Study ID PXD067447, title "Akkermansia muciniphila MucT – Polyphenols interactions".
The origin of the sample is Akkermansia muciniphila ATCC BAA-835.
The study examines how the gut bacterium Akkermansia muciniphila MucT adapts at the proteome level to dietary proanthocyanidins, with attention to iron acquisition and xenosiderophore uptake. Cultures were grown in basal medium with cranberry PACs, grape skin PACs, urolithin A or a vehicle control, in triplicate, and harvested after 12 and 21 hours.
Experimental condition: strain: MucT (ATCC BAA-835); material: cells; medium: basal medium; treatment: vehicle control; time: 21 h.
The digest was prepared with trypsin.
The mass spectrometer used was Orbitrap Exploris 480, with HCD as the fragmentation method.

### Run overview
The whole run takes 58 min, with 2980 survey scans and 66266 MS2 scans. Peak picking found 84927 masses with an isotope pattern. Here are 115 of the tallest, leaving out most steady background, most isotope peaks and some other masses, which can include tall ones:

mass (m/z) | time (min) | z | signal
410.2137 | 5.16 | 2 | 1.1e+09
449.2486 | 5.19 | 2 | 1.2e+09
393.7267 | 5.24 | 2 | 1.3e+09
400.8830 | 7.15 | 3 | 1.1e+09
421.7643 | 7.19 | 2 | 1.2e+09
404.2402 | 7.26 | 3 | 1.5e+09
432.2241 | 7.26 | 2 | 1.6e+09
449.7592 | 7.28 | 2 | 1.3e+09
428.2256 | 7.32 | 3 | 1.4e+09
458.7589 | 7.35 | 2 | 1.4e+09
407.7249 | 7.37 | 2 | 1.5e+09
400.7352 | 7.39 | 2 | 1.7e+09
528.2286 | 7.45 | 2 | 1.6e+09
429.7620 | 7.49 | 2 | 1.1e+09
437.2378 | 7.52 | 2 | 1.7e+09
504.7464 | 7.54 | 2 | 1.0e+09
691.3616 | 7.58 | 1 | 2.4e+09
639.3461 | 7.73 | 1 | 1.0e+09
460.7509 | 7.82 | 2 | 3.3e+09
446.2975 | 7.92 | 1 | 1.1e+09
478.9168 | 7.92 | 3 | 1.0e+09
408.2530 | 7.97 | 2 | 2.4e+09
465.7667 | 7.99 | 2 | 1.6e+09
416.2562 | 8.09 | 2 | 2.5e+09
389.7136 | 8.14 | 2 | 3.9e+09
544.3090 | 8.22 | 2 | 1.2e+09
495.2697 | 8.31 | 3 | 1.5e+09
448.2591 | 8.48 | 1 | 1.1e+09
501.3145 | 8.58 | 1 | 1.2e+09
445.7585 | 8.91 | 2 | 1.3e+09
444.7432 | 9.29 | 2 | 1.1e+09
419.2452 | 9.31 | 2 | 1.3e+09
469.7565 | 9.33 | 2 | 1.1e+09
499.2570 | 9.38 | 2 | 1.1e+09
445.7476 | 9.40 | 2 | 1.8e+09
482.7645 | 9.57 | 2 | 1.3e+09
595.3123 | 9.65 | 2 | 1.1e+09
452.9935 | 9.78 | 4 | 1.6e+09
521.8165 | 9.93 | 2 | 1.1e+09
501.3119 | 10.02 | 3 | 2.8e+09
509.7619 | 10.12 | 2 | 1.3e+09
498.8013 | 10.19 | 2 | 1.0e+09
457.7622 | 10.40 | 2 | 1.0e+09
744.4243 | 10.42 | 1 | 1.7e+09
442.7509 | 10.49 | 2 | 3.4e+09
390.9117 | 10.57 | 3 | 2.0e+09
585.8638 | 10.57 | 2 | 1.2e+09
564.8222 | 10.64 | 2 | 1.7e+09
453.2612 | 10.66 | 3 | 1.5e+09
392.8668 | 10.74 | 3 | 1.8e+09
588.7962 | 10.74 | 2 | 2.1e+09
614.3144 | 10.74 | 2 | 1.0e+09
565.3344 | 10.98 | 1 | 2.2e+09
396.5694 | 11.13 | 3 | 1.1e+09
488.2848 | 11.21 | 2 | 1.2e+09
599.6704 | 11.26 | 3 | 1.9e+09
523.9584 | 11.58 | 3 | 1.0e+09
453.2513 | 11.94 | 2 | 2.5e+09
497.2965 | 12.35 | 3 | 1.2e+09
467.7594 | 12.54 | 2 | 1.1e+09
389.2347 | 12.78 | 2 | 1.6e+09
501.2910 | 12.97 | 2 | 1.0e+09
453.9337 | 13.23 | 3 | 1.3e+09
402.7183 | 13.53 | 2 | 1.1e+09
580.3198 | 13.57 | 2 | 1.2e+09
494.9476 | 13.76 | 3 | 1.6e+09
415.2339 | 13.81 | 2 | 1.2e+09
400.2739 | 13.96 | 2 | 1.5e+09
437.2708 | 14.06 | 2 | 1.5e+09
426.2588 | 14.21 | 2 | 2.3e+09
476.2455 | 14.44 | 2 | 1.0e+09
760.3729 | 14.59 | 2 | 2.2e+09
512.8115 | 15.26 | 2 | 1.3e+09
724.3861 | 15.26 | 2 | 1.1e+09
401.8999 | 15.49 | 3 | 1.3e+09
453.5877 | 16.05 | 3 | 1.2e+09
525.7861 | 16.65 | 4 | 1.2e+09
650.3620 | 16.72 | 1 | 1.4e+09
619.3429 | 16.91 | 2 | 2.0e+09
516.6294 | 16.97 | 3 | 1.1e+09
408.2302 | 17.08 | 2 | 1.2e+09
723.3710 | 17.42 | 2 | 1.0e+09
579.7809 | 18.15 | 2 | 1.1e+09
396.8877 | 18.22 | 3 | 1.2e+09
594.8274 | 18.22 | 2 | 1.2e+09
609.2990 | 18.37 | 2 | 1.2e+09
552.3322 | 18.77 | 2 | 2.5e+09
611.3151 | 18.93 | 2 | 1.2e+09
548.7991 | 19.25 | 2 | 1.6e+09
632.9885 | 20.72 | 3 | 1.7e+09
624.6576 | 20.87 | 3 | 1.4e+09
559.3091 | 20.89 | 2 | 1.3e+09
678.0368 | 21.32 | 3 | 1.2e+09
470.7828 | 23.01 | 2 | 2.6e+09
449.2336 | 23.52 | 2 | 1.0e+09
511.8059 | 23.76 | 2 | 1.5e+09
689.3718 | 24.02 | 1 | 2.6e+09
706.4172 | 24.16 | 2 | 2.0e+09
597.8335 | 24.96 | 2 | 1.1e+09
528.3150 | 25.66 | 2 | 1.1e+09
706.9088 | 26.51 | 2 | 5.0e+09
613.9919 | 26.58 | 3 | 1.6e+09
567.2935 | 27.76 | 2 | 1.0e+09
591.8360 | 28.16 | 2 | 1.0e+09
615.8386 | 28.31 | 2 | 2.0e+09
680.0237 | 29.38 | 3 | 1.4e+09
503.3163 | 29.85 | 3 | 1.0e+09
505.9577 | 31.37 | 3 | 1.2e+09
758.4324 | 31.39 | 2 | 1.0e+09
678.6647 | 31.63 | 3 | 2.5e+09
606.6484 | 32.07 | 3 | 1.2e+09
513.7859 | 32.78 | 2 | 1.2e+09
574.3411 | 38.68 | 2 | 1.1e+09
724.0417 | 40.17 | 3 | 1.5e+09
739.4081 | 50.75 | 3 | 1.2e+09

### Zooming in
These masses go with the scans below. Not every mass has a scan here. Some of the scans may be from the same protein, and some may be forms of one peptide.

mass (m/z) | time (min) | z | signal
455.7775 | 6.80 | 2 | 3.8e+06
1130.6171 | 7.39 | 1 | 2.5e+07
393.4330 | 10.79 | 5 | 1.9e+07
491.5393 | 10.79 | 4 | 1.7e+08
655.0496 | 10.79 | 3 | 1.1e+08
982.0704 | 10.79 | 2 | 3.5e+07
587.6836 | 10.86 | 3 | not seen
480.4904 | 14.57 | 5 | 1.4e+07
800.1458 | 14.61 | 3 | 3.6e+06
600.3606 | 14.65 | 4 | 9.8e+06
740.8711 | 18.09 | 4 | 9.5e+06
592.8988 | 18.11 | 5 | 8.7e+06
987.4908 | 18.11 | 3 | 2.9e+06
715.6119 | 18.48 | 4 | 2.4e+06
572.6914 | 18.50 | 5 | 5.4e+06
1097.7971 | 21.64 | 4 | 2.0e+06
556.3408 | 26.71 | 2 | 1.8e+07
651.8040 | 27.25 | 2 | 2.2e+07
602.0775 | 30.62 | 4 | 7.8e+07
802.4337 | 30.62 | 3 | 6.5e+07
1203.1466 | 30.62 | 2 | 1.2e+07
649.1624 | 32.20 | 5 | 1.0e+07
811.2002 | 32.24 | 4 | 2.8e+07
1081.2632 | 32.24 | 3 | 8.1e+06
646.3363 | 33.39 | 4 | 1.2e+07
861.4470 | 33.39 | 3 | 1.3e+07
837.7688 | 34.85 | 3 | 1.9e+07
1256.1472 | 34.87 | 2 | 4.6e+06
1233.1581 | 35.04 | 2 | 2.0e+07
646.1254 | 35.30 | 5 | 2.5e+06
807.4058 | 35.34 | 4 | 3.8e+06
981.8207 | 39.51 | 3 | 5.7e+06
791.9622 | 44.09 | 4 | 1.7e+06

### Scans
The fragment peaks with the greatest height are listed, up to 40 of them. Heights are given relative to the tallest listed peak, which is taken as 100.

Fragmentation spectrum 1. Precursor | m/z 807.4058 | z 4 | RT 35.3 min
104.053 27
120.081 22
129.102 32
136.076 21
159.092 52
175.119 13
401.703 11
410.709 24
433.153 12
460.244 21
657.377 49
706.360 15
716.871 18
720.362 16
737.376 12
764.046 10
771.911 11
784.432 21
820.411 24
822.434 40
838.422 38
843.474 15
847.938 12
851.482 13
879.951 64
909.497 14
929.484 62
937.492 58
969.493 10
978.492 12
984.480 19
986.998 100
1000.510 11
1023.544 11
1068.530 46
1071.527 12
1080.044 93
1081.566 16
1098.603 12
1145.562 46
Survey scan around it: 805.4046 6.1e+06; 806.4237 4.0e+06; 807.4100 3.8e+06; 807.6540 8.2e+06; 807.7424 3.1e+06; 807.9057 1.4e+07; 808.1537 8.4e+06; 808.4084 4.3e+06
Best hit: QRFGFTTVMWDVDTNDWRKPGSSVVAAR
Est. probability: 0.90
Next best: none
From: Polysaccharide deacetylase (Amuc_1500, B2UL49)
Explained peaks:
- y1, 175.119
- y9, 843.474
- y12^2+, 657.377
- y14^2+, 771.911
- y15^2+, 822.434
- y16^2+, 879.951
- y17^2+, 929.484
- y18^2+, 986.998
- y19^2+, 1080.044
- y19^3+, 720.362
- y20^2+, 1145.562
- y20^3+, 764.046
- b6, 737.376
- b7, 838.422
- b8, 937.492
- b9, 1068.530
- y18-NH3^2+, 978.492
- y19-NH3^2+, 1071.527
- b7-H2O, 820.411
- b7-H2O^2+, 410.709
- b8-H2O^2+, 460.244
- a8, 909.497
- int MWD, 433.153
- imm. M, 104.053
- imm. F, 120.081
- imm. W, 159.092

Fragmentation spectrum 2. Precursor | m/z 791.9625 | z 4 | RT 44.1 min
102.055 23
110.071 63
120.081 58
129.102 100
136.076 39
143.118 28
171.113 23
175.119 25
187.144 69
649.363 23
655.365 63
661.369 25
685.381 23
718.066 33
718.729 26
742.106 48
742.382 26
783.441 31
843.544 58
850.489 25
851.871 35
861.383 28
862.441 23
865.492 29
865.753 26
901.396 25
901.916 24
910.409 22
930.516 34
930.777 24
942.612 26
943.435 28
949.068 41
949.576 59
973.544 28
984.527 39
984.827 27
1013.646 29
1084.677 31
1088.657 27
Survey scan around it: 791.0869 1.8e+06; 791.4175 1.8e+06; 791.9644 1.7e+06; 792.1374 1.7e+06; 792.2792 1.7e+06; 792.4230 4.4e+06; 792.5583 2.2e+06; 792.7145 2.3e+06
Best hit: AVNGAKPGSIILVHDIHASTVAAVDAIVKGLK
Est. probability: 0.60
Next best: none
From: Polysaccharide deacetylase (Amuc_1500, B2UL49), if the peptide is right
Explained peaks:
- y8, 843.544
- y9, 942.612
- y10, 1013.646
- y11, 1084.677
- b2, 171.113
- b20^3+, 661.369
- b22^3+, 718.066
- y1-H2O, 129.102
- a2, 143.118
- imm. H, 110.071

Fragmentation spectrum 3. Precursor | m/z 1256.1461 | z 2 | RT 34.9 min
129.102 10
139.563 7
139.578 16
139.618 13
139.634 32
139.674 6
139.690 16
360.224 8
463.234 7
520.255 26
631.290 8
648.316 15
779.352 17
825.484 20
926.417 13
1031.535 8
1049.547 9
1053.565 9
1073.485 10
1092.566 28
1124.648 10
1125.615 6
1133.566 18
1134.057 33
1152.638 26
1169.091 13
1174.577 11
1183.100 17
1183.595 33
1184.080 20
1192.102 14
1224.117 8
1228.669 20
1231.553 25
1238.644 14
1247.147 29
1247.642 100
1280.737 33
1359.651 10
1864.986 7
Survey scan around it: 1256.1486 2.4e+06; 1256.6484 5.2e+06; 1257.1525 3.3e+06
Best hit: VLDILRDNNVKGTFFMQGCNVK
Est. probability: 0.99
Next best: none
From: Polysaccharide deacetylase (Amuc_1500, B2UL49)
Explained peaks:
- y3, 360.224
- y4, 463.234
- y5, 520.255
- y6, 648.316
- y7, 779.352
- y8, 926.417
- y9, 1073.485
- y11, 1231.553
- y12, 1359.651
- y19^2+, 1092.566
- b7, 825.484
- b9, 1053.565
- b10, 1152.638
- b11, 1280.737
- b20^2+, 1133.566
- b21^2+, 1183.100
- y1-H2O, 129.102
- y6-NH3, 631.290
- b21-NH3^2+, 1174.577
- a10, 1124.648
- precursor-H2O^2+, 1247.147
- precursor-NH3^2+, 1247.642
- b21^2+ iso1, 1183.595

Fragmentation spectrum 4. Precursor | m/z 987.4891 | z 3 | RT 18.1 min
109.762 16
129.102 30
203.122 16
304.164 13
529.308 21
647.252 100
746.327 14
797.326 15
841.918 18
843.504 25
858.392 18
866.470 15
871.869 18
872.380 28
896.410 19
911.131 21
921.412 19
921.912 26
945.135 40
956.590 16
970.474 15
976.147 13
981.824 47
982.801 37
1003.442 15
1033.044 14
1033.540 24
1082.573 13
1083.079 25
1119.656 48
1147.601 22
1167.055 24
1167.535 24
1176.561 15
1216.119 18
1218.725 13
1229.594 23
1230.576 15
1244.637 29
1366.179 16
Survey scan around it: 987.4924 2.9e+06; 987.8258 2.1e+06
Best hit: MVNEGHEVGNHTWNHVYLSKVPREK
Est. probability: 0.90
Next best: none
From: Polysaccharide deacetylase (Amuc_1500, B2UL49)
Explained peaks:
- y4, 529.308
- y7, 843.504
- y8, 956.590
- y9, 1119.656
- y10, 1218.725
- y17^2+, 1033.044
- y18^2+, 1082.573
- b7, 797.326
- b13^2+, 746.327
- b15^2+, 871.869
- b16^2+, 921.412
- b20^2+, 1167.055
- y1-H2O, 129.102
- a2, 203.122
- precursor-NH3^3+, 981.824
- b16^2+ iso1, 921.912
- y17^2+ iso1, 1033.540
- y18^2+ iso1, 1083.079

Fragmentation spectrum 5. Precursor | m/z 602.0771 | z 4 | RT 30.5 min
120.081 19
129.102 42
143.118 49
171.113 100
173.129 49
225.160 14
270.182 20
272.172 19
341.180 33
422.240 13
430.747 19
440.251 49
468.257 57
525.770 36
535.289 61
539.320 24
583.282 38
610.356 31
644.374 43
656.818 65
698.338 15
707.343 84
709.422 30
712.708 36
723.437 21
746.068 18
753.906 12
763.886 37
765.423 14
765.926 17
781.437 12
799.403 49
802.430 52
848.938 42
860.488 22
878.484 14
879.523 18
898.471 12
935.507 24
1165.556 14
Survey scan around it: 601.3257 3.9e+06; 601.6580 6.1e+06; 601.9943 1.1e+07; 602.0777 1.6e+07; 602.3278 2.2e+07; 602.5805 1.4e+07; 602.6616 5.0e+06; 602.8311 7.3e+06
Best hit: VAVPDKVVALTFDDGPHGTLTPR
Est. probability: 0.99
Next best: none
From: Polysaccharide deacetylase (Amuc_1500, B2UL49)
Explained peaks:
- y2, 272.172
- y6, 644.374
- y7, 781.437
- y8, 878.484
- y9, 935.507
- y9^2+, 468.257
- y10^2+, 525.770
- y11, 1165.556
- y11^2+, 583.282
- y12^2+, 656.818
- y13^2+, 707.343
- y14^2+, 763.886
- y15^2+, 799.403
- y16^2+, 848.938
- y17^2+, 898.471
- y20^3+, 712.708
- b2, 171.113
- b3, 270.182
- b6, 610.356
- b7, 709.422
- b9, 879.523
- y13-H2O^2+, 698.338
- a2, 143.118
- precursor^3+, 802.430
- int PDK, 341.180
- int VPDK, 440.251
- int PDKVV, 539.320
- imm. F, 120.081

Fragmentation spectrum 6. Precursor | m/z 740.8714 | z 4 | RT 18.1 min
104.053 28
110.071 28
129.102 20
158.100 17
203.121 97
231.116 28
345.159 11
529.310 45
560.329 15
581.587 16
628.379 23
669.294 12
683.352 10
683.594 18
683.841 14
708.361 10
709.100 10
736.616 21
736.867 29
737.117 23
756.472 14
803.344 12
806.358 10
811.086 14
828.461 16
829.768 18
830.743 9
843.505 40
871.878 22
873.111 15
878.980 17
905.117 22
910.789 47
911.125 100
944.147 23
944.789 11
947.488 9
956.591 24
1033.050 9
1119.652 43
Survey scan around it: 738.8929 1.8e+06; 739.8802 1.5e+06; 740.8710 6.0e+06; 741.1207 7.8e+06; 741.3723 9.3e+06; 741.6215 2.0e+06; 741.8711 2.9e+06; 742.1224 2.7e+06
Same neutral mass as scan 4, in a different charge state and at about the same time. Recurring here: that scan's b15^2+, y4, y7, y8, y9 and y17^2+.
Best hit: MVNEGHEVGNHTWNHVYLSKVPREK
Est. probability: 0.99
Next best: none
From: Polysaccharide deacetylase (Amuc_1500, B2UL49)
Explained peaks:
- y4, 529.310
- y5, 628.379
- y6, 756.472
- y7, 843.505
- y8, 956.591
- y9, 1119.652
- y9^2+, 560.329
- y13^2+, 828.461
- y14^2+, 878.980
- y17^2+, 1033.050
- y21^3+, 829.768
- y23^3+, 910.789
- b2, 231.116
- b3, 345.159
- b14^2+, 803.344
- b15^2+, 871.878
- b15^3+, 581.587
- y1-H2O, 129.102
- a2, 203.121
- precursor-NH3^4+, 736.616
- imm. M, 104.053
- imm. H, 110.071
- precursor-NH3^4+ iso1, 736.867
- precursor-NH3^4+ iso2, 737.117
- y23^3+ iso1, 911.125

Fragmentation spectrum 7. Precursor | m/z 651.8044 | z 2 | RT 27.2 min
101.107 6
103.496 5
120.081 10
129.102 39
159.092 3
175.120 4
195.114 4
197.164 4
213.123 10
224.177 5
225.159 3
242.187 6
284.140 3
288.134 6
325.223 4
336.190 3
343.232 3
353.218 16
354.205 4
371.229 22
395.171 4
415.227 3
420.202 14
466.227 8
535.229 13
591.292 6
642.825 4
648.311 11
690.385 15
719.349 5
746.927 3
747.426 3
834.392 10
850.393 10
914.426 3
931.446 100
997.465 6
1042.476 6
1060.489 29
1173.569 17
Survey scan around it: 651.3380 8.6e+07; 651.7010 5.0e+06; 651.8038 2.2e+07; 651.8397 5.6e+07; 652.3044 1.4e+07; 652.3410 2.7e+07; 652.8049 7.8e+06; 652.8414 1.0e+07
Best hit: GTFFMQGC[+71.0371]NVK
Est. probability: 0.35
Next best: none
From: Polysaccharide deacetylase (Amuc_1500, B2UL49), if the peptide is right
Explained peaks:
- y5, 591.292
- y6, 719.349
- y7, 850.393
- y8, 997.465
- y1-H2O, 129.102
- b3-H2O, 288.134
- imm. K, 101.107
- imm. F, 120.081

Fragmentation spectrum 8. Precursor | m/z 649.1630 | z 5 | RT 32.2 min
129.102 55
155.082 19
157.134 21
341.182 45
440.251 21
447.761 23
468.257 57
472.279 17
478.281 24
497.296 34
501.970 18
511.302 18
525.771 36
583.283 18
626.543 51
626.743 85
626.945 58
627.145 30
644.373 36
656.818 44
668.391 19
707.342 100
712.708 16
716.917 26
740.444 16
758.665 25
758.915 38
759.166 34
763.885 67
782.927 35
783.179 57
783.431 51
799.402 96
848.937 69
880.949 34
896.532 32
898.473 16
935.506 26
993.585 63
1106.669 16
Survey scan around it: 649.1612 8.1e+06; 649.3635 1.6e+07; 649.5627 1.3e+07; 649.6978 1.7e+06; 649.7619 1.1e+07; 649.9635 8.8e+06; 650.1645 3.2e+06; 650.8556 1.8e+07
Against scan 5, the neutral mass is about 836.50 Da heavier. Shared peaks include scan 5's y11^2+, y12^2+, y13^2+, y14^2+, y15^2+, y16^2+, y17^2+ and y20^3+. Moved by the same mass: that scan's b3 to 1106.669 (b11 here).
Best hit: IPGVTVNRVAVPDKVVALTFDDGPHGTLTPR
Est. probability: 0.90
Next best: none
From: Polysaccharide deacetylase (Amuc_1500, B2UL49)
Explained peaks:
- y6, 644.373
- y9, 935.506
- y9^2+, 468.257
- y10^2+, 525.771
- y11^2+, 583.283
- y12^2+, 656.818
- y13^2+, 707.342
- y14^2+, 763.885
- y15^2+, 799.402
- y16^2+, 848.937
- y17^2+, 898.473
- y20^3+, 712.708
- y30^5+, 626.543
- b11, 1106.669
- int PDK, 341.182
- int VPDK, 440.251
- y30^5+ iso1, 626.743
- y30^5+ iso2, 626.945
- y30^5+ iso3, 627.145

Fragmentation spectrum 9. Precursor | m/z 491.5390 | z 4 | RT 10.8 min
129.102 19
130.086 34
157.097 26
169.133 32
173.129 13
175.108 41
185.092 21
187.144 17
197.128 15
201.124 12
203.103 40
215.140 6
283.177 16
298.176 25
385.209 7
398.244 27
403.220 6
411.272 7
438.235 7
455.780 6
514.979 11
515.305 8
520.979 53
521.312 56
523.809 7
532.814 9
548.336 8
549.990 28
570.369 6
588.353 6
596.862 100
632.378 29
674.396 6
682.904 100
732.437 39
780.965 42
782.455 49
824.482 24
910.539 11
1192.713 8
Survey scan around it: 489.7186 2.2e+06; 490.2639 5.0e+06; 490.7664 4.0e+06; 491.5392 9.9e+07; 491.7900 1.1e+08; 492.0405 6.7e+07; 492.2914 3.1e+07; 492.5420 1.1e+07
Best hit: TTISPVTAPGKKPDRPAVK
Est. probability: 0.99
Next best: none
From: Polysaccharide deacetylase (Amuc_1500, B2UL49)
Explained peaks:
- y5, 570.369
- y7, 782.455
- y8, 910.539
- y8^2+, 455.780
- y10^2+, 548.336
- y11, 1192.713
- y11^2+, 596.862
- y11^3+, 398.244
- y12^2+, 632.378
- y13^2+, 682.904
- y14^2+, 732.437
- y15^2+, 780.965
- y15^3+, 520.979
- y16^2+, 824.482
- y16^3+, 549.990
- b2, 203.103
- b4, 403.220
- y1-H2O, 129.102
- y1-NH3, 130.086
- y11-NH3^2+, 588.353
- y13-NH3^2+, 674.396
- b2-H2O, 185.092
- b3-H2O, 298.176
- b4-H2O, 385.209
- a2, 175.108
- int PV-CO, 169.133
- int IS-CO, 173.129
- int TI-CO, 187.144
- int PV, 197.128
- int IS, 201.124
- int TI, 215.140
- int PGK, 283.177
- int PGKK, 411.272
- y15^3+ iso1, 521.312

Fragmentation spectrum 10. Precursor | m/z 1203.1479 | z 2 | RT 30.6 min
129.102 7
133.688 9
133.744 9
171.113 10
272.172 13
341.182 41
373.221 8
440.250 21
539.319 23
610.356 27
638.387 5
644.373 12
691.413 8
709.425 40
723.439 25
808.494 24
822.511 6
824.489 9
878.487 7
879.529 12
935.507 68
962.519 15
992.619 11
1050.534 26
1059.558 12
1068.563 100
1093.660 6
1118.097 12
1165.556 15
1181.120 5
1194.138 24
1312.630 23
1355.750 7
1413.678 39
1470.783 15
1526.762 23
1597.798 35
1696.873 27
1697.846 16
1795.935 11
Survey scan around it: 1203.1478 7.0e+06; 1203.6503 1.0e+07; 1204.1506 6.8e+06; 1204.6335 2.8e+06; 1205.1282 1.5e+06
Same neutral mass as scan 5, in a different charge state and at about the same time. The peaks in common include that scan's b6, b7, b9, y2, y6, y8, y9 and y11.
Best hit: VAVPDKVVALTFDDGPHGTLTPR
Est. probability: 0.99
Next best: none
From: Polysaccharide deacetylase (Amuc_1500, B2UL49)
Explained peaks:
- y2, 272.172
- y3, 373.221
- y6, 644.373
- y8, 878.487
- y9, 935.507
- y10, 1050.534
- y11, 1165.556
- y12, 1312.630
- y13, 1413.678
- y14, 1526.762
- y15, 1597.798
- y16, 1696.873
- y17, 1795.935
- y18^2+, 962.519
- y20^2+, 1068.563
- y21^2+, 1118.097
- b2, 171.113
- b6, 610.356
- b7, 709.425
- b8, 808.494
- b9, 879.529
- b10, 992.619
- b11, 1093.660
- b13, 1355.750
- b14, 1470.783
- y20-H2O^2+, 1059.558
- b7-H2O, 691.413
- precursor-H2O^2+, 1194.138
- int PDK, 341.182
- int VPDK, 440.250
- int PDKVV, 539.319

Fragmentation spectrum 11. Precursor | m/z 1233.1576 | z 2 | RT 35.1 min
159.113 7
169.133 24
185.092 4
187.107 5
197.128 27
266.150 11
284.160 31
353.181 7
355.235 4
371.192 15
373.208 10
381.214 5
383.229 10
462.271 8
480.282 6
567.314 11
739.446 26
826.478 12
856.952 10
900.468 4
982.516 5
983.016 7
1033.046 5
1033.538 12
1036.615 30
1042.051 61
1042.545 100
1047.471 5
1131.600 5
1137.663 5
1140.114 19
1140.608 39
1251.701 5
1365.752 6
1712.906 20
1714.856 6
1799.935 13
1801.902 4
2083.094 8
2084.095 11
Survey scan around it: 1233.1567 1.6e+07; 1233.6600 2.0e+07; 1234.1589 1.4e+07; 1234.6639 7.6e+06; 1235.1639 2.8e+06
Best hit: SVPVPSVSPSYNNTPLSPRIPGVT
Est. probability: 0.99
Next best: none
From: Polysaccharide deacetylase (Amuc_1500, B2UL49)
Explained peaks:
- y4, 373.208
- y7, 739.446
- y8, 826.478
- y10, 1036.615
- y11, 1137.663
- y12, 1251.701
- y13, 1365.752
- y16, 1712.906
- y16^2+, 856.952
- y17, 1799.935
- y17^2+, 900.468
- y20, 2083.094
- y20^2+, 1042.051
- y22^2+, 1140.114
- b2, 187.107
- b3, 284.160
- b4, 383.229
- b5, 480.282
- b6, 567.314
- y20-H2O^2+, 1033.046
- y20-NH3^2+, 1033.538
- y22-NH3^2+, 1131.600
- b3-H2O, 266.150
- b5-H2O, 462.271
- a2, 159.113
- a4, 355.235
- int VP-CO, 169.133
- int PS, 185.092
- int VP, 197.128
- int PSVS, 371.192
- int PVPS, 381.214
- y20^2+ iso1, 1042.545
- y22^2+ iso1, 1140.608
- y20 iso1, 2084.095

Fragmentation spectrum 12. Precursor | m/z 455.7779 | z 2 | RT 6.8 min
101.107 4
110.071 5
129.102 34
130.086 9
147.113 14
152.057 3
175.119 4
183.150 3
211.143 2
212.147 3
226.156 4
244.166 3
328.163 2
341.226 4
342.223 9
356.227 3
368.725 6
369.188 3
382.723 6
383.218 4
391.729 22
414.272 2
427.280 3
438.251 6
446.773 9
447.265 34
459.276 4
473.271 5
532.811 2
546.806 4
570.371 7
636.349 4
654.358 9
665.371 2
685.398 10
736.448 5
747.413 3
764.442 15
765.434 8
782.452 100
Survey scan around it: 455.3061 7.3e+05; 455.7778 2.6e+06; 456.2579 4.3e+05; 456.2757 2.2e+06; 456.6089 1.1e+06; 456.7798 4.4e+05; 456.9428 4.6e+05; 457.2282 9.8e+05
Best hit: KPDRPAVK
Est. probability: 0.99
Next best: none
From: Polysaccharide deacetylase (Amuc_1500, B2UL49)
Explained peaks:
- y1, 147.113
- y4, 414.272
- y5, 570.371
- y6, 685.398
- y7, 782.452
- y7^2+, 391.729
- b2, 226.156
- b6, 665.371
- b7, 764.442
- b7^2+, 382.723
- y1-H2O, 129.102
- y1-NH3, 130.086
- y7-NH3^2+, 383.218
- b7-NH3, 747.413
- a1, 101.107
- a7, 736.448
- precursor-H2O^2+, 446.773
- precursor-NH3^2+, 447.265
- int PDR, 369.188
- int PDRPAV, 636.349

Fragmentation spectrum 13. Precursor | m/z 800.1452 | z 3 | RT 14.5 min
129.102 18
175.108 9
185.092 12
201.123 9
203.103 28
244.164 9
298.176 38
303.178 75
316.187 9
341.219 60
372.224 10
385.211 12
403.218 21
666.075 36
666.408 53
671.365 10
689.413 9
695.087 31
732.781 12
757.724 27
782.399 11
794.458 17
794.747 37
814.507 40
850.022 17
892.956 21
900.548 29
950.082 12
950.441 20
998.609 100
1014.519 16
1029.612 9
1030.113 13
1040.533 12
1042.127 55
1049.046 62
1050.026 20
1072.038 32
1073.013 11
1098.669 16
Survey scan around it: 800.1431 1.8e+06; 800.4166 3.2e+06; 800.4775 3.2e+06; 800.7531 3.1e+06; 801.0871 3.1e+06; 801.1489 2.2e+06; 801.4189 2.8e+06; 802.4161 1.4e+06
Relative to scan 9, this peptide measures about 435.29 Da heavier. The peaks in common include that scan's b2 and b4. Shifted by that mass, divided by the ion's charge: that scan's y11^2+ to 814.507 (y15^2+ here), y12^2+ to 850.022 (y16^2+ here), y13^2+ to 900.548 (y17^2+ here), y14^2+ to 950.082 (y18^2+ here), y15^2+ to 998.609 (y19^2+ here).
Best hit: TTISPVTAPGKKPDRPAVKLPPK
Est. probability: 0.90
Next best: none
From: Polysaccharide deacetylase (Amuc_1500, B2UL49)
Explained peaks:
- y2, 244.164
- y3, 341.219
- y15^2+, 814.507
- y16^2+, 850.022
- y17^2+, 900.548
- y18^2+, 950.082
- y19^2+, 998.609
- y20^2+, 1042.127
- y20^3+, 695.087
- y21^2+, 1098.669
- y21^3+, 732.781
- b2, 203.103
- b3, 316.187
- b4, 403.218
- b20^2+, 1029.612
- y1-H2O, 129.102
- b2-H2O, 185.092
- b3-H2O, 298.176
- b4-H2O, 385.211
- a2, 175.108
- int IS, 201.123
- b20^2+ iso1, 1030.113

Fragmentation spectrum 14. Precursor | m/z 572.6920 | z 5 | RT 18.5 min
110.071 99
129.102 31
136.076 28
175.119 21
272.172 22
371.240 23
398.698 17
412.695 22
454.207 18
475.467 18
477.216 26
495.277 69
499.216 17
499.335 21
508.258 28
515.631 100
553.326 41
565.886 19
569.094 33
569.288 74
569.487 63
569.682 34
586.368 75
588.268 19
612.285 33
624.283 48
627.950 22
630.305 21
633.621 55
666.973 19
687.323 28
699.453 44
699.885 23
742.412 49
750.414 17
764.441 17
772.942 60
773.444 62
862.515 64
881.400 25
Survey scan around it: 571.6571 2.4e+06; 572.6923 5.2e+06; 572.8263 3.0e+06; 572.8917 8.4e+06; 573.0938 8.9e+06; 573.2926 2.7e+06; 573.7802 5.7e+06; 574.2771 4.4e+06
Best hit: RMVNEGHEVGNHTWNHVYLSKVPR
Est. probability: 0.99
Next best: none
From: Polysaccharide deacetylase (Amuc_1500, B2UL49)
Explained peaks:
- y1, 175.119
- y2, 272.172
- y3, 371.240
- y4, 499.335
- y5, 586.368
- y6, 699.453
- y7, 862.515
- y11^2+, 699.885
- y12^2+, 750.414
- b5, 630.305
- b6, 687.323
- b7^2+, 412.695
- b8^2+, 477.216
- b11^2+, 612.285
- b12^3+, 454.207
- b15^2+, 881.400
- b16^3+, 633.621
- precursor-H2O^5+, 569.094
- precursor-NH3^5+, 569.288
- imm. H, 110.071
- imm. Y, 136.076
- precursor-NH3^5+ iso1, 569.487

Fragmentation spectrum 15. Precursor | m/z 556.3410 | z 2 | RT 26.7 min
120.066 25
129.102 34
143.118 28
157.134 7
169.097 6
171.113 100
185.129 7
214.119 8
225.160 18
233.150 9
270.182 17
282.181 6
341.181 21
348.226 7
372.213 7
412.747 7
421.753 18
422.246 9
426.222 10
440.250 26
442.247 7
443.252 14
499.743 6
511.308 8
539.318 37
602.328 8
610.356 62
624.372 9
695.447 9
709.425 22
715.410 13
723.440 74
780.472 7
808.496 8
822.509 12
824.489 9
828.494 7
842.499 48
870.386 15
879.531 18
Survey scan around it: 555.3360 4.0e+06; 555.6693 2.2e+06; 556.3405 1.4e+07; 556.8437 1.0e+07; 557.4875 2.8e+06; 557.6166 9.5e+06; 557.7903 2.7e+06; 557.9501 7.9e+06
Against scan 5, this peptide measures about 1293.61 Da lighter. The peaks in common include scan 5's b2, b3, b6, b7 and b9.
Best hit: VAVPDKVVALT
Est. probability: 0.99
Next best: none
From: Polysaccharide deacetylase (Amuc_1500, B2UL49)
Explained peaks:
- y1, 120.066
- y2, 233.150
- y8, 842.499
- y8^2+, 421.753
- b2, 171.113
- b3, 270.182
- b6, 610.356
- b7, 709.425
- b8, 808.496
- b9, 879.531
- y8-H2O, 824.489
- y8-H2O^2+, 412.747
- a2, 143.118
- int AL-CO, 157.134
- int AL, 185.129
- int PDK, 341.181
- int VPDK, 440.250
- int PDKVV, 539.318

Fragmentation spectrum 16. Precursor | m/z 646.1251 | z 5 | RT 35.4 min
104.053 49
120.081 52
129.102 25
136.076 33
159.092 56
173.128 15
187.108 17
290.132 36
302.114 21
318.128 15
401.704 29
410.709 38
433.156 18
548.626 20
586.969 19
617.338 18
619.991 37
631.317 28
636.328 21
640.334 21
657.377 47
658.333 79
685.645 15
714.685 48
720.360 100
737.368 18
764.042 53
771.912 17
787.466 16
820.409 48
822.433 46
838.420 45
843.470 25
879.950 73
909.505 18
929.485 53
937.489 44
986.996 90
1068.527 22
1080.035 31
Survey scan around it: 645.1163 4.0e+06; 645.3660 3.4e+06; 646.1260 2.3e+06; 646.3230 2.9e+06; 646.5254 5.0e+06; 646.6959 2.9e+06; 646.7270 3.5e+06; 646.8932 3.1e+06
Same neutral mass as scan 1, in a different charge state and at about the same time. Recurring here: that scan's y14^2+, y15^2+, y16^2+, y17^2+, y18^2+, y19^2+, y19^3+ and y20^3+.
Best hit: QRFGFTTVMWDVDTNDWRKPGSSVVAAR
Est. probability: 0.90
Next best: none
From: Polysaccharide deacetylase (Amuc_1500, B2UL49)
Explained peaks:
- y9, 843.470
- y12^2+, 657.377
- y14^2+, 771.912
- y15^2+, 822.433
- y15^3+, 548.626
- y16^2+, 879.950
- y16^3+, 586.969
- y17^2+, 929.485
- y17^3+, 619.991
- y18^2+, 986.996
- y18^3+, 658.333
- y19^2+, 1080.035
- y19^3+, 720.360
- y20^3+, 764.042
- b5, 636.328
- b6, 737.368
- b7, 838.420
- b8, 937.489
- b9, 1068.527
- b7-H2O, 820.409
- b7-H2O^2+, 410.709
- int SV, 187.108
- int MW-CO, 290.132
- int WD, 302.114
- int MW, 318.128
- int MWD, 433.156
- imm. M, 104.053
- imm. F, 120.081
- imm. W, 159.092

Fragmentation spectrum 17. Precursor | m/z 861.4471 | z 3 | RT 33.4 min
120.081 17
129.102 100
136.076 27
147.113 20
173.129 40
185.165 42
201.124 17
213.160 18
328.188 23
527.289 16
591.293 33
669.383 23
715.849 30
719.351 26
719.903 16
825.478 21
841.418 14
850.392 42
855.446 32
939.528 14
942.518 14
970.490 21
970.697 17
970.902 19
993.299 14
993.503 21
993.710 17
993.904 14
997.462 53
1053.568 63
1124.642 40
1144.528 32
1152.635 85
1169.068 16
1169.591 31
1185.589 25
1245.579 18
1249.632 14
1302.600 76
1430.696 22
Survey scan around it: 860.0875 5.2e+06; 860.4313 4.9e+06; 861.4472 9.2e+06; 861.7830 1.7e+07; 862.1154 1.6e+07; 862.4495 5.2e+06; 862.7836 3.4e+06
Compared with scan 3, this peptide measures about 71.04 Da heavier. Recurring here: scan 3's b7, b9 and b10. Shifted by that mass, divided by the ion's charge: that scan's b20^2+ to 1169.068, y5 to 591.293, y6 to 719.351, y7 to 850.392, y8 to 997.462.
Best hit: VLDILRDNNVKGTFFMQGC[+71.0371]NVK
Est. probability: 0.70
Next best: none
From: Polysaccharide deacetylase (Amuc_1500, B2UL49), if the peptide is right
Explained peaks:
- y1, 147.113
- y5, 591.293
- y6, 719.351
- y7, 850.392
- y8, 997.462
- y9, 1144.528
- y10, 1245.579
- y11, 1302.600
- y12, 1430.696
- y12^2+, 715.849
- y20^2+, 1185.589
- b2, 213.160
- b3, 328.188
- b7, 825.478
- b8, 939.528
- b9, 1053.568
- b9^2+, 527.289
- b10, 1152.635
- b12^2+, 669.383
- b13^2+, 719.903
- b20^2+, 1169.068
- y1-H2O, 129.102
- a2, 185.165
- a10, 1124.642
- precursor-H2O^3+, 855.446
- imm. F, 120.081

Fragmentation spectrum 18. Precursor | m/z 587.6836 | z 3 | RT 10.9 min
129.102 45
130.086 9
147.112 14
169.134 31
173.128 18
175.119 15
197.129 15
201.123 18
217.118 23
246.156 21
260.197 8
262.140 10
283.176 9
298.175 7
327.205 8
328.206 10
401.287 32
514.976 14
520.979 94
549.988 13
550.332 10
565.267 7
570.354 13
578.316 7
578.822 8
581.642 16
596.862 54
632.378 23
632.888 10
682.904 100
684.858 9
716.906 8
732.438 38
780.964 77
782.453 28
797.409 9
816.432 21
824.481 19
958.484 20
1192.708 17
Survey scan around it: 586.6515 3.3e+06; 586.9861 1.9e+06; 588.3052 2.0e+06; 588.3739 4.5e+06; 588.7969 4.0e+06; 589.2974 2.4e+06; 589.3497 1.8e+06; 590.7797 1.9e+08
Relative to scan 9, this peptide measures about 202.10 Da lighter. Recurring here: that scan's y11^2+, y12^2+, y13^2+, y14^2+, y15^2+, y15^3+, y16^2+ and y16^3+. Moved by the same mass: scan 9's b4 to 201.123 (b2 here).
Best hit: ISPVTAPGKKPDRPAVK
Est. probability: 0.99
Next best: none
From: Polysaccharide deacetylase (Amuc_1500, B2UL49)
Explained peaks:
- y1, 147.112
- y7, 782.453
- y11, 1192.708
- y11^2+, 596.862
- y12^2+, 632.378
- y13^2+, 682.904
- y14^2+, 732.438
- y15^2+, 780.964
- y15^3+, 520.979
- y16^2+, 824.481
- y16^3+, 549.988
- b2, 201.123
- b3, 298.175
- y1-H2O, 129.102
- y1-NH3, 130.086
- a2, 173.128
- int PV-CO, 169.134
- int PV, 197.129
- int PGK, 283.176

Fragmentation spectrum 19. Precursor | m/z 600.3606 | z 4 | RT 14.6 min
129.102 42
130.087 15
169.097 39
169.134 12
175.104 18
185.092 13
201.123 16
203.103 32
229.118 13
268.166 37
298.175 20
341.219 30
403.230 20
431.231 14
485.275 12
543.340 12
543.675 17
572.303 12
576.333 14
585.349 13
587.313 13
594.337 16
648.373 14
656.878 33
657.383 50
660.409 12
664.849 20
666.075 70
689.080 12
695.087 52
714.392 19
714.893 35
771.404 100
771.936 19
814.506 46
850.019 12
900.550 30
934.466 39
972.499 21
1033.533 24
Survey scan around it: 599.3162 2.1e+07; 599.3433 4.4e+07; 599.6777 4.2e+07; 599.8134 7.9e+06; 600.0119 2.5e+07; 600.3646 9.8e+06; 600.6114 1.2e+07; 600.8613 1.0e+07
Same neutral mass as scan 13, in a different charge state and at about the same time. The peaks in common include that scan's b2, y3, y15^2+, y16^2+, y17^2+ and y20^3+.
Best hit: TTISPVTAPGKKPDRPAVKLPPK
Est. probability: 0.90
Next best: none
From: Polysaccharide deacetylase (Amuc_1500, B2UL49)
Explained peaks:
- y3, 341.219
- y15^2+, 814.506
- y15^3+, 543.340
- y16^2+, 850.019
- y17^2+, 900.550
- y19^3+, 666.075
- y20^3+, 695.087
- b2, 203.103
- y1-H2O, 129.102
- y1-NH3, 130.087
- b2-H2O, 185.092
- b3-H2O, 298.175
- int PAV, 268.166
- y15^3+ iso1, 543.675

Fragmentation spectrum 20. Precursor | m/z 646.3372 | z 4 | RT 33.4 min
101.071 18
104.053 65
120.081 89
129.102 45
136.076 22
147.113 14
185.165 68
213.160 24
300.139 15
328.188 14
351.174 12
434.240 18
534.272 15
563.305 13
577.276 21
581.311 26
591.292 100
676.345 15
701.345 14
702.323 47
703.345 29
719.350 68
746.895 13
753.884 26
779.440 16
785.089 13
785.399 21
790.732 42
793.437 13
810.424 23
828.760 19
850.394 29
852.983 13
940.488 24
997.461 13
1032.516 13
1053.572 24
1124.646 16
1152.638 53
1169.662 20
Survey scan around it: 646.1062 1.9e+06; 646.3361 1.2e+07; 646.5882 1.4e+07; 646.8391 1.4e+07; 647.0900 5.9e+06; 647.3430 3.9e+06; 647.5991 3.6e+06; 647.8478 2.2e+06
Best hit: VLDILRDNNVKGTFFMQGC[+71.0371]NVK
Est. probability: 0.40
Next best: none
From: Polysaccharide deacetylase (Amuc_1500, B2UL49), if the peptide is right
Explained peaks:
- y1, 147.113
- y4, 534.272
- y5, 591.292
- y6, 719.350
- y7, 850.394
- y8, 997.461
- y20^3+, 790.732
- b2, 213.160
- b3, 328.188
- b9, 1053.572
- b10, 1152.638
- b14^2+, 793.437
- y1-H2O, 129.102
- y6-NH3, 702.323
- a2, 185.165
- a10, 1124.646
- int KGTF, 434.240
- imm. Q, 101.071
- imm. M, 104.053
- imm. F, 120.081

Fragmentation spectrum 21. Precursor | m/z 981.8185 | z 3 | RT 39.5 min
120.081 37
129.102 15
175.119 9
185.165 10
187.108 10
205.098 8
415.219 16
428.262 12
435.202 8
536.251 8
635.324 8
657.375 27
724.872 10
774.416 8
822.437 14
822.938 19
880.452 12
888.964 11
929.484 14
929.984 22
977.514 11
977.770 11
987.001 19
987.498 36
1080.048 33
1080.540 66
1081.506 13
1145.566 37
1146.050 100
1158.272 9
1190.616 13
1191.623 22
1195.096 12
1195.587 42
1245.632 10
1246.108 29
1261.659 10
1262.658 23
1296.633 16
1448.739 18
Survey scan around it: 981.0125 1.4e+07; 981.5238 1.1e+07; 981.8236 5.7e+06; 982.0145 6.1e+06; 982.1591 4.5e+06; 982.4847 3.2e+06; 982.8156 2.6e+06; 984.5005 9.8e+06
Best hit: FGFTTVMWDVDTN[+0.9840]DWRKPGSSVVAAR
Est. probability: 0.45
Next best: FGFTTVMWDVDTNDWRKPGSSVVAAR isolated at M+1 (confidence 0.30)
Deamidation and a 13C precursor both add about 1 Da.
From: Polysaccharide deacetylase (Amuc_1500, B2UL49), if the peptide is right
Explained peaks under the best match:
- y1, 175.119
- y12^2+, 657.375
- y15^2+, 822.938
- y16^2+, 880.452
- y17^2+, 929.984
- y18^2+, 987.498
- y19^2+, 1080.540
- y20^2+, 1146.050
- y21^2+, 1195.587
- y22^2+, 1246.108
- y23^2+, 1296.633
- b2, 205.098
- b4-H2O, 435.202
- b5-H2O, 536.251
- b6-H2O, 635.324
- int SV, 187.108
- imm. F, 120.081

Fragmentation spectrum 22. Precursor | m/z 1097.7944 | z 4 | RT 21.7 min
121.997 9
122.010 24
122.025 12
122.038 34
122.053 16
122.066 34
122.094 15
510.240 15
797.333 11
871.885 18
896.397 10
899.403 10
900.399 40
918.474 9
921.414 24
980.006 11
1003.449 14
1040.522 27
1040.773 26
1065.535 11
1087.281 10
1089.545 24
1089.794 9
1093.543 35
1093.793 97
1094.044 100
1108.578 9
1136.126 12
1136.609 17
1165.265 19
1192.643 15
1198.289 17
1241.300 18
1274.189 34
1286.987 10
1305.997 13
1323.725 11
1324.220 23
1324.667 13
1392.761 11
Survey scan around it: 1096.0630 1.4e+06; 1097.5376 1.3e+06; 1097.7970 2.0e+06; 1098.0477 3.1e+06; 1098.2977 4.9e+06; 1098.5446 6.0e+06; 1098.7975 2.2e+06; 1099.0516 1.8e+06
Compared with scan 4, the neutral mass is about 1427.70 Da heavier. Recurring here: that scan's b7, b15^2+ and b16^2+.
Best hit: MVNEGHEVGNHTWNHVYLSKVPREKAESQLQSTNEAIR
Est. probability: 0.60
Next best: none
From: Polysaccharide deacetylase (Amuc_1500, B2UL49), if the peptide is right
Explained peaks:
- y8, 918.474
- y20^2+, 1136.126
- y21^2+, 1192.643
- y22^2+, 1274.189
- y23^2+, 1323.725
- b7, 797.333
- b8, 896.397
- b15^2+, 871.885
- b16^2+, 921.414
- precursor-NH3^4+, 1093.543
- precursor-NH3^4+ iso1, 1093.793
- precursor-NH3^4+ iso2, 1094.044
- y23^2+ iso1, 1324.220

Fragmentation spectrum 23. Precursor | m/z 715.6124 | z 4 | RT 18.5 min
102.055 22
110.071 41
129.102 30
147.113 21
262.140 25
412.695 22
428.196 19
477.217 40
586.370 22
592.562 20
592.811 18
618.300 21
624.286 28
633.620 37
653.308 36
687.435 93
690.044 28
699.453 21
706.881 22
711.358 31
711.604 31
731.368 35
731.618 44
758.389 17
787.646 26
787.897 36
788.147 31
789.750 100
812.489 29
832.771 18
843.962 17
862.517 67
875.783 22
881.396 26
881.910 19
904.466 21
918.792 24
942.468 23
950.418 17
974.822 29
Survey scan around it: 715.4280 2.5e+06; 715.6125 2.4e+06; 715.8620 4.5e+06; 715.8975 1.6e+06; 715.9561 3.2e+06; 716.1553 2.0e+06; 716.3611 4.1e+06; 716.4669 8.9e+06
Same neutral mass as scan 14, at another charge and at about the same time. Recurring here: scan 14's b7^2+, b8^2+, b15^2+, b16^3+, y5, y6 and y7.
Best hit: RMVNEGHEVGNHTWNHVYLSKVPR
Est. probability: 0.90
Next best: none
From: Polysaccharide deacetylase (Amuc_1500, B2UL49)
Explained peaks:
- y5, 586.370
- y6, 699.453
- y7, 862.517
- y15^2+, 904.466
- b7^2+, 412.695
- b8^2+, 477.217
- b15^2+, 881.396
- b16^3+, 633.620
- precursor-NH3^4+, 711.358
- imm. E, 102.055
- imm. H, 110.071
- precursor-NH3^4+ iso1, 711.604

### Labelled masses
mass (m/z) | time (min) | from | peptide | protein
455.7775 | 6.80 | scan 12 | KPDRPAVK | Polysaccharide deacetylase (B2UL49)
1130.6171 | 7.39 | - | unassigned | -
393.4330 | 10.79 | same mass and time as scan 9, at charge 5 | TTISPVTAPGKKPDRPAVK | Polysaccharide deacetylase (B2UL49)
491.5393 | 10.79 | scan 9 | TTISPVTAPGKKPDRPAVK | Polysaccharide deacetylase (B2UL49)
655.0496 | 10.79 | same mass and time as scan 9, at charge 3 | TTISPVTAPGKKPDRPAVK | Polysaccharide deacetylase (B2UL49)
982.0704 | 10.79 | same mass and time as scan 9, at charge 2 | TTISPVTAPGKKPDRPAVK | Polysaccharide deacetylase (B2UL49)
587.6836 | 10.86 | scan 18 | ISPVTAPGKKPDRPAVK | Polysaccharide deacetylase (B2UL49)
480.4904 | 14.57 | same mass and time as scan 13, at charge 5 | TTISPVTAPGKKPDRPAVKLPPK | Polysaccharide deacetylase (B2UL49)
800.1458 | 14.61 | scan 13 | TTISPVTAPGKKPDRPAVKLPPK | Polysaccharide deacetylase (B2UL49)
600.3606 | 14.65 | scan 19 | TTISPVTAPGKKPDRPAVKLPPK | Polysaccharide deacetylase (B2UL49)
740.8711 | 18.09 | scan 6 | MVNEGHEVGNHTWNHVYLSKVPREK | Polysaccharide deacetylase (B2UL49)
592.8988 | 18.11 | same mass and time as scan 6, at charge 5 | MVNEGHEVGNHTWNHVYLSKVPREK | Polysaccharide deacetylase (B2UL49)
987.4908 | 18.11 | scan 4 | MVNEGHEVGNHTWNHVYLSKVPREK | Polysaccharide deacetylase (B2UL49)
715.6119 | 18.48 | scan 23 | RMVNEGHEVGNHTWNHVYLSKVPR | Polysaccharide deacetylase (B2UL49)
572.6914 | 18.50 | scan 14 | RMVNEGHEVGNHTWNHVYLSKVPR | Polysaccharide deacetylase (B2UL49)
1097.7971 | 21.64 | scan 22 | MVNEGHEVGNHTWNHVYLSKVPREKAESQLQSTNEAIR (uncertain) | Polysaccharide deacetylase (B2UL49), if the peptide is right
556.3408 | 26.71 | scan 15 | VAVPDKVVALT | Polysaccharide deacetylase (B2UL49)
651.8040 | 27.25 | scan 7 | GTFFMQGC[+71.0371]NVK (only a guess) | Polysaccharide deacetylase (B2UL49), if the peptide is right
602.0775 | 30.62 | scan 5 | VAVPDKVVALTFDDGPHGTLTPR | Polysaccharide deacetylase (B2UL49)
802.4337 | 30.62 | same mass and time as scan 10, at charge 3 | VAVPDKVVALTFDDGPHGTLTPR | Polysaccharide deacetylase (B2UL49)
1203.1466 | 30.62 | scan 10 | VAVPDKVVALTFDDGPHGTLTPR | Polysaccharide deacetylase (B2UL49)
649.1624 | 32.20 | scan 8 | IPGVTVNRVAVPDKVVALTFDDGPHGTLTPR | Polysaccharide deacetylase (B2UL49)
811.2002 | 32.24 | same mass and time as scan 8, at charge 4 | IPGVTVNRVAVPDKVVALTFDDGPHGTLTPR | Polysaccharide deacetylase (B2UL49)
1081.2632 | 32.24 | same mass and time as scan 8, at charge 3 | IPGVTVNRVAVPDKVVALTFDDGPHGTLTPR | Polysaccharide deacetylase (B2UL49)
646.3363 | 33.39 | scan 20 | VLDILRDNNVKGTFFMQGC[+71.0371]NVK (only a guess) | Polysaccharide deacetylase (B2UL49), if the peptide is right
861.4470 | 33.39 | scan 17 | VLDILRDNNVKGTFFMQGC[+71.0371]NVK (uncertain) | Polysaccharide deacetylase (B2UL49), if the peptide is right
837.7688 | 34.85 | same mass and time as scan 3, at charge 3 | VLDILRDNNVKGTFFMQGCNVK | Polysaccharide deacetylase (B2UL49)
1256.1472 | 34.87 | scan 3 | VLDILRDNNVKGTFFMQGCNVK | Polysaccharide deacetylase (B2UL49)
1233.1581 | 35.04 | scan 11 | SVPVPSVSPSYNNTPLSPRIPGVT | Polysaccharide deacetylase (B2UL49)
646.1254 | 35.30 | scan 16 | QRFGFTTVMWDVDTNDWRKPGSSVVAAR | Polysaccharide deacetylase (B2UL49)
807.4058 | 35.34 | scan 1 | QRFGFTTVMWDVDTNDWRKPGSSVVAAR | Polysaccharide deacetylase (B2UL49)
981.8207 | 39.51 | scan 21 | FGFTTVMWDVDTN[+0.9840]DWRKPGSSVVAAR (only a guess) | Polysaccharide deacetylase (B2UL49), if the peptide is right
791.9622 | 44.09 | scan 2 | AVNGAKPGSIILVHDIHASTVAAVDAIVKGLK (uncertain) | Polysaccharide deacetylase (B2UL49), if the peptide is right

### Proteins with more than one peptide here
- Scans 1, 3, 4, 5, 6, 8, 9, 10, 11, 12, 13, 14, 15, 16, 18, 19 and 23: 12 peptides of Polysaccharide deacetylase (Amuc_1500, B2UL49). These scans cover residues 34-128, 136-161 and 201-228 of its 320 residues. Scans 2, 7, 17, 20, 21 and 22 may belong here too.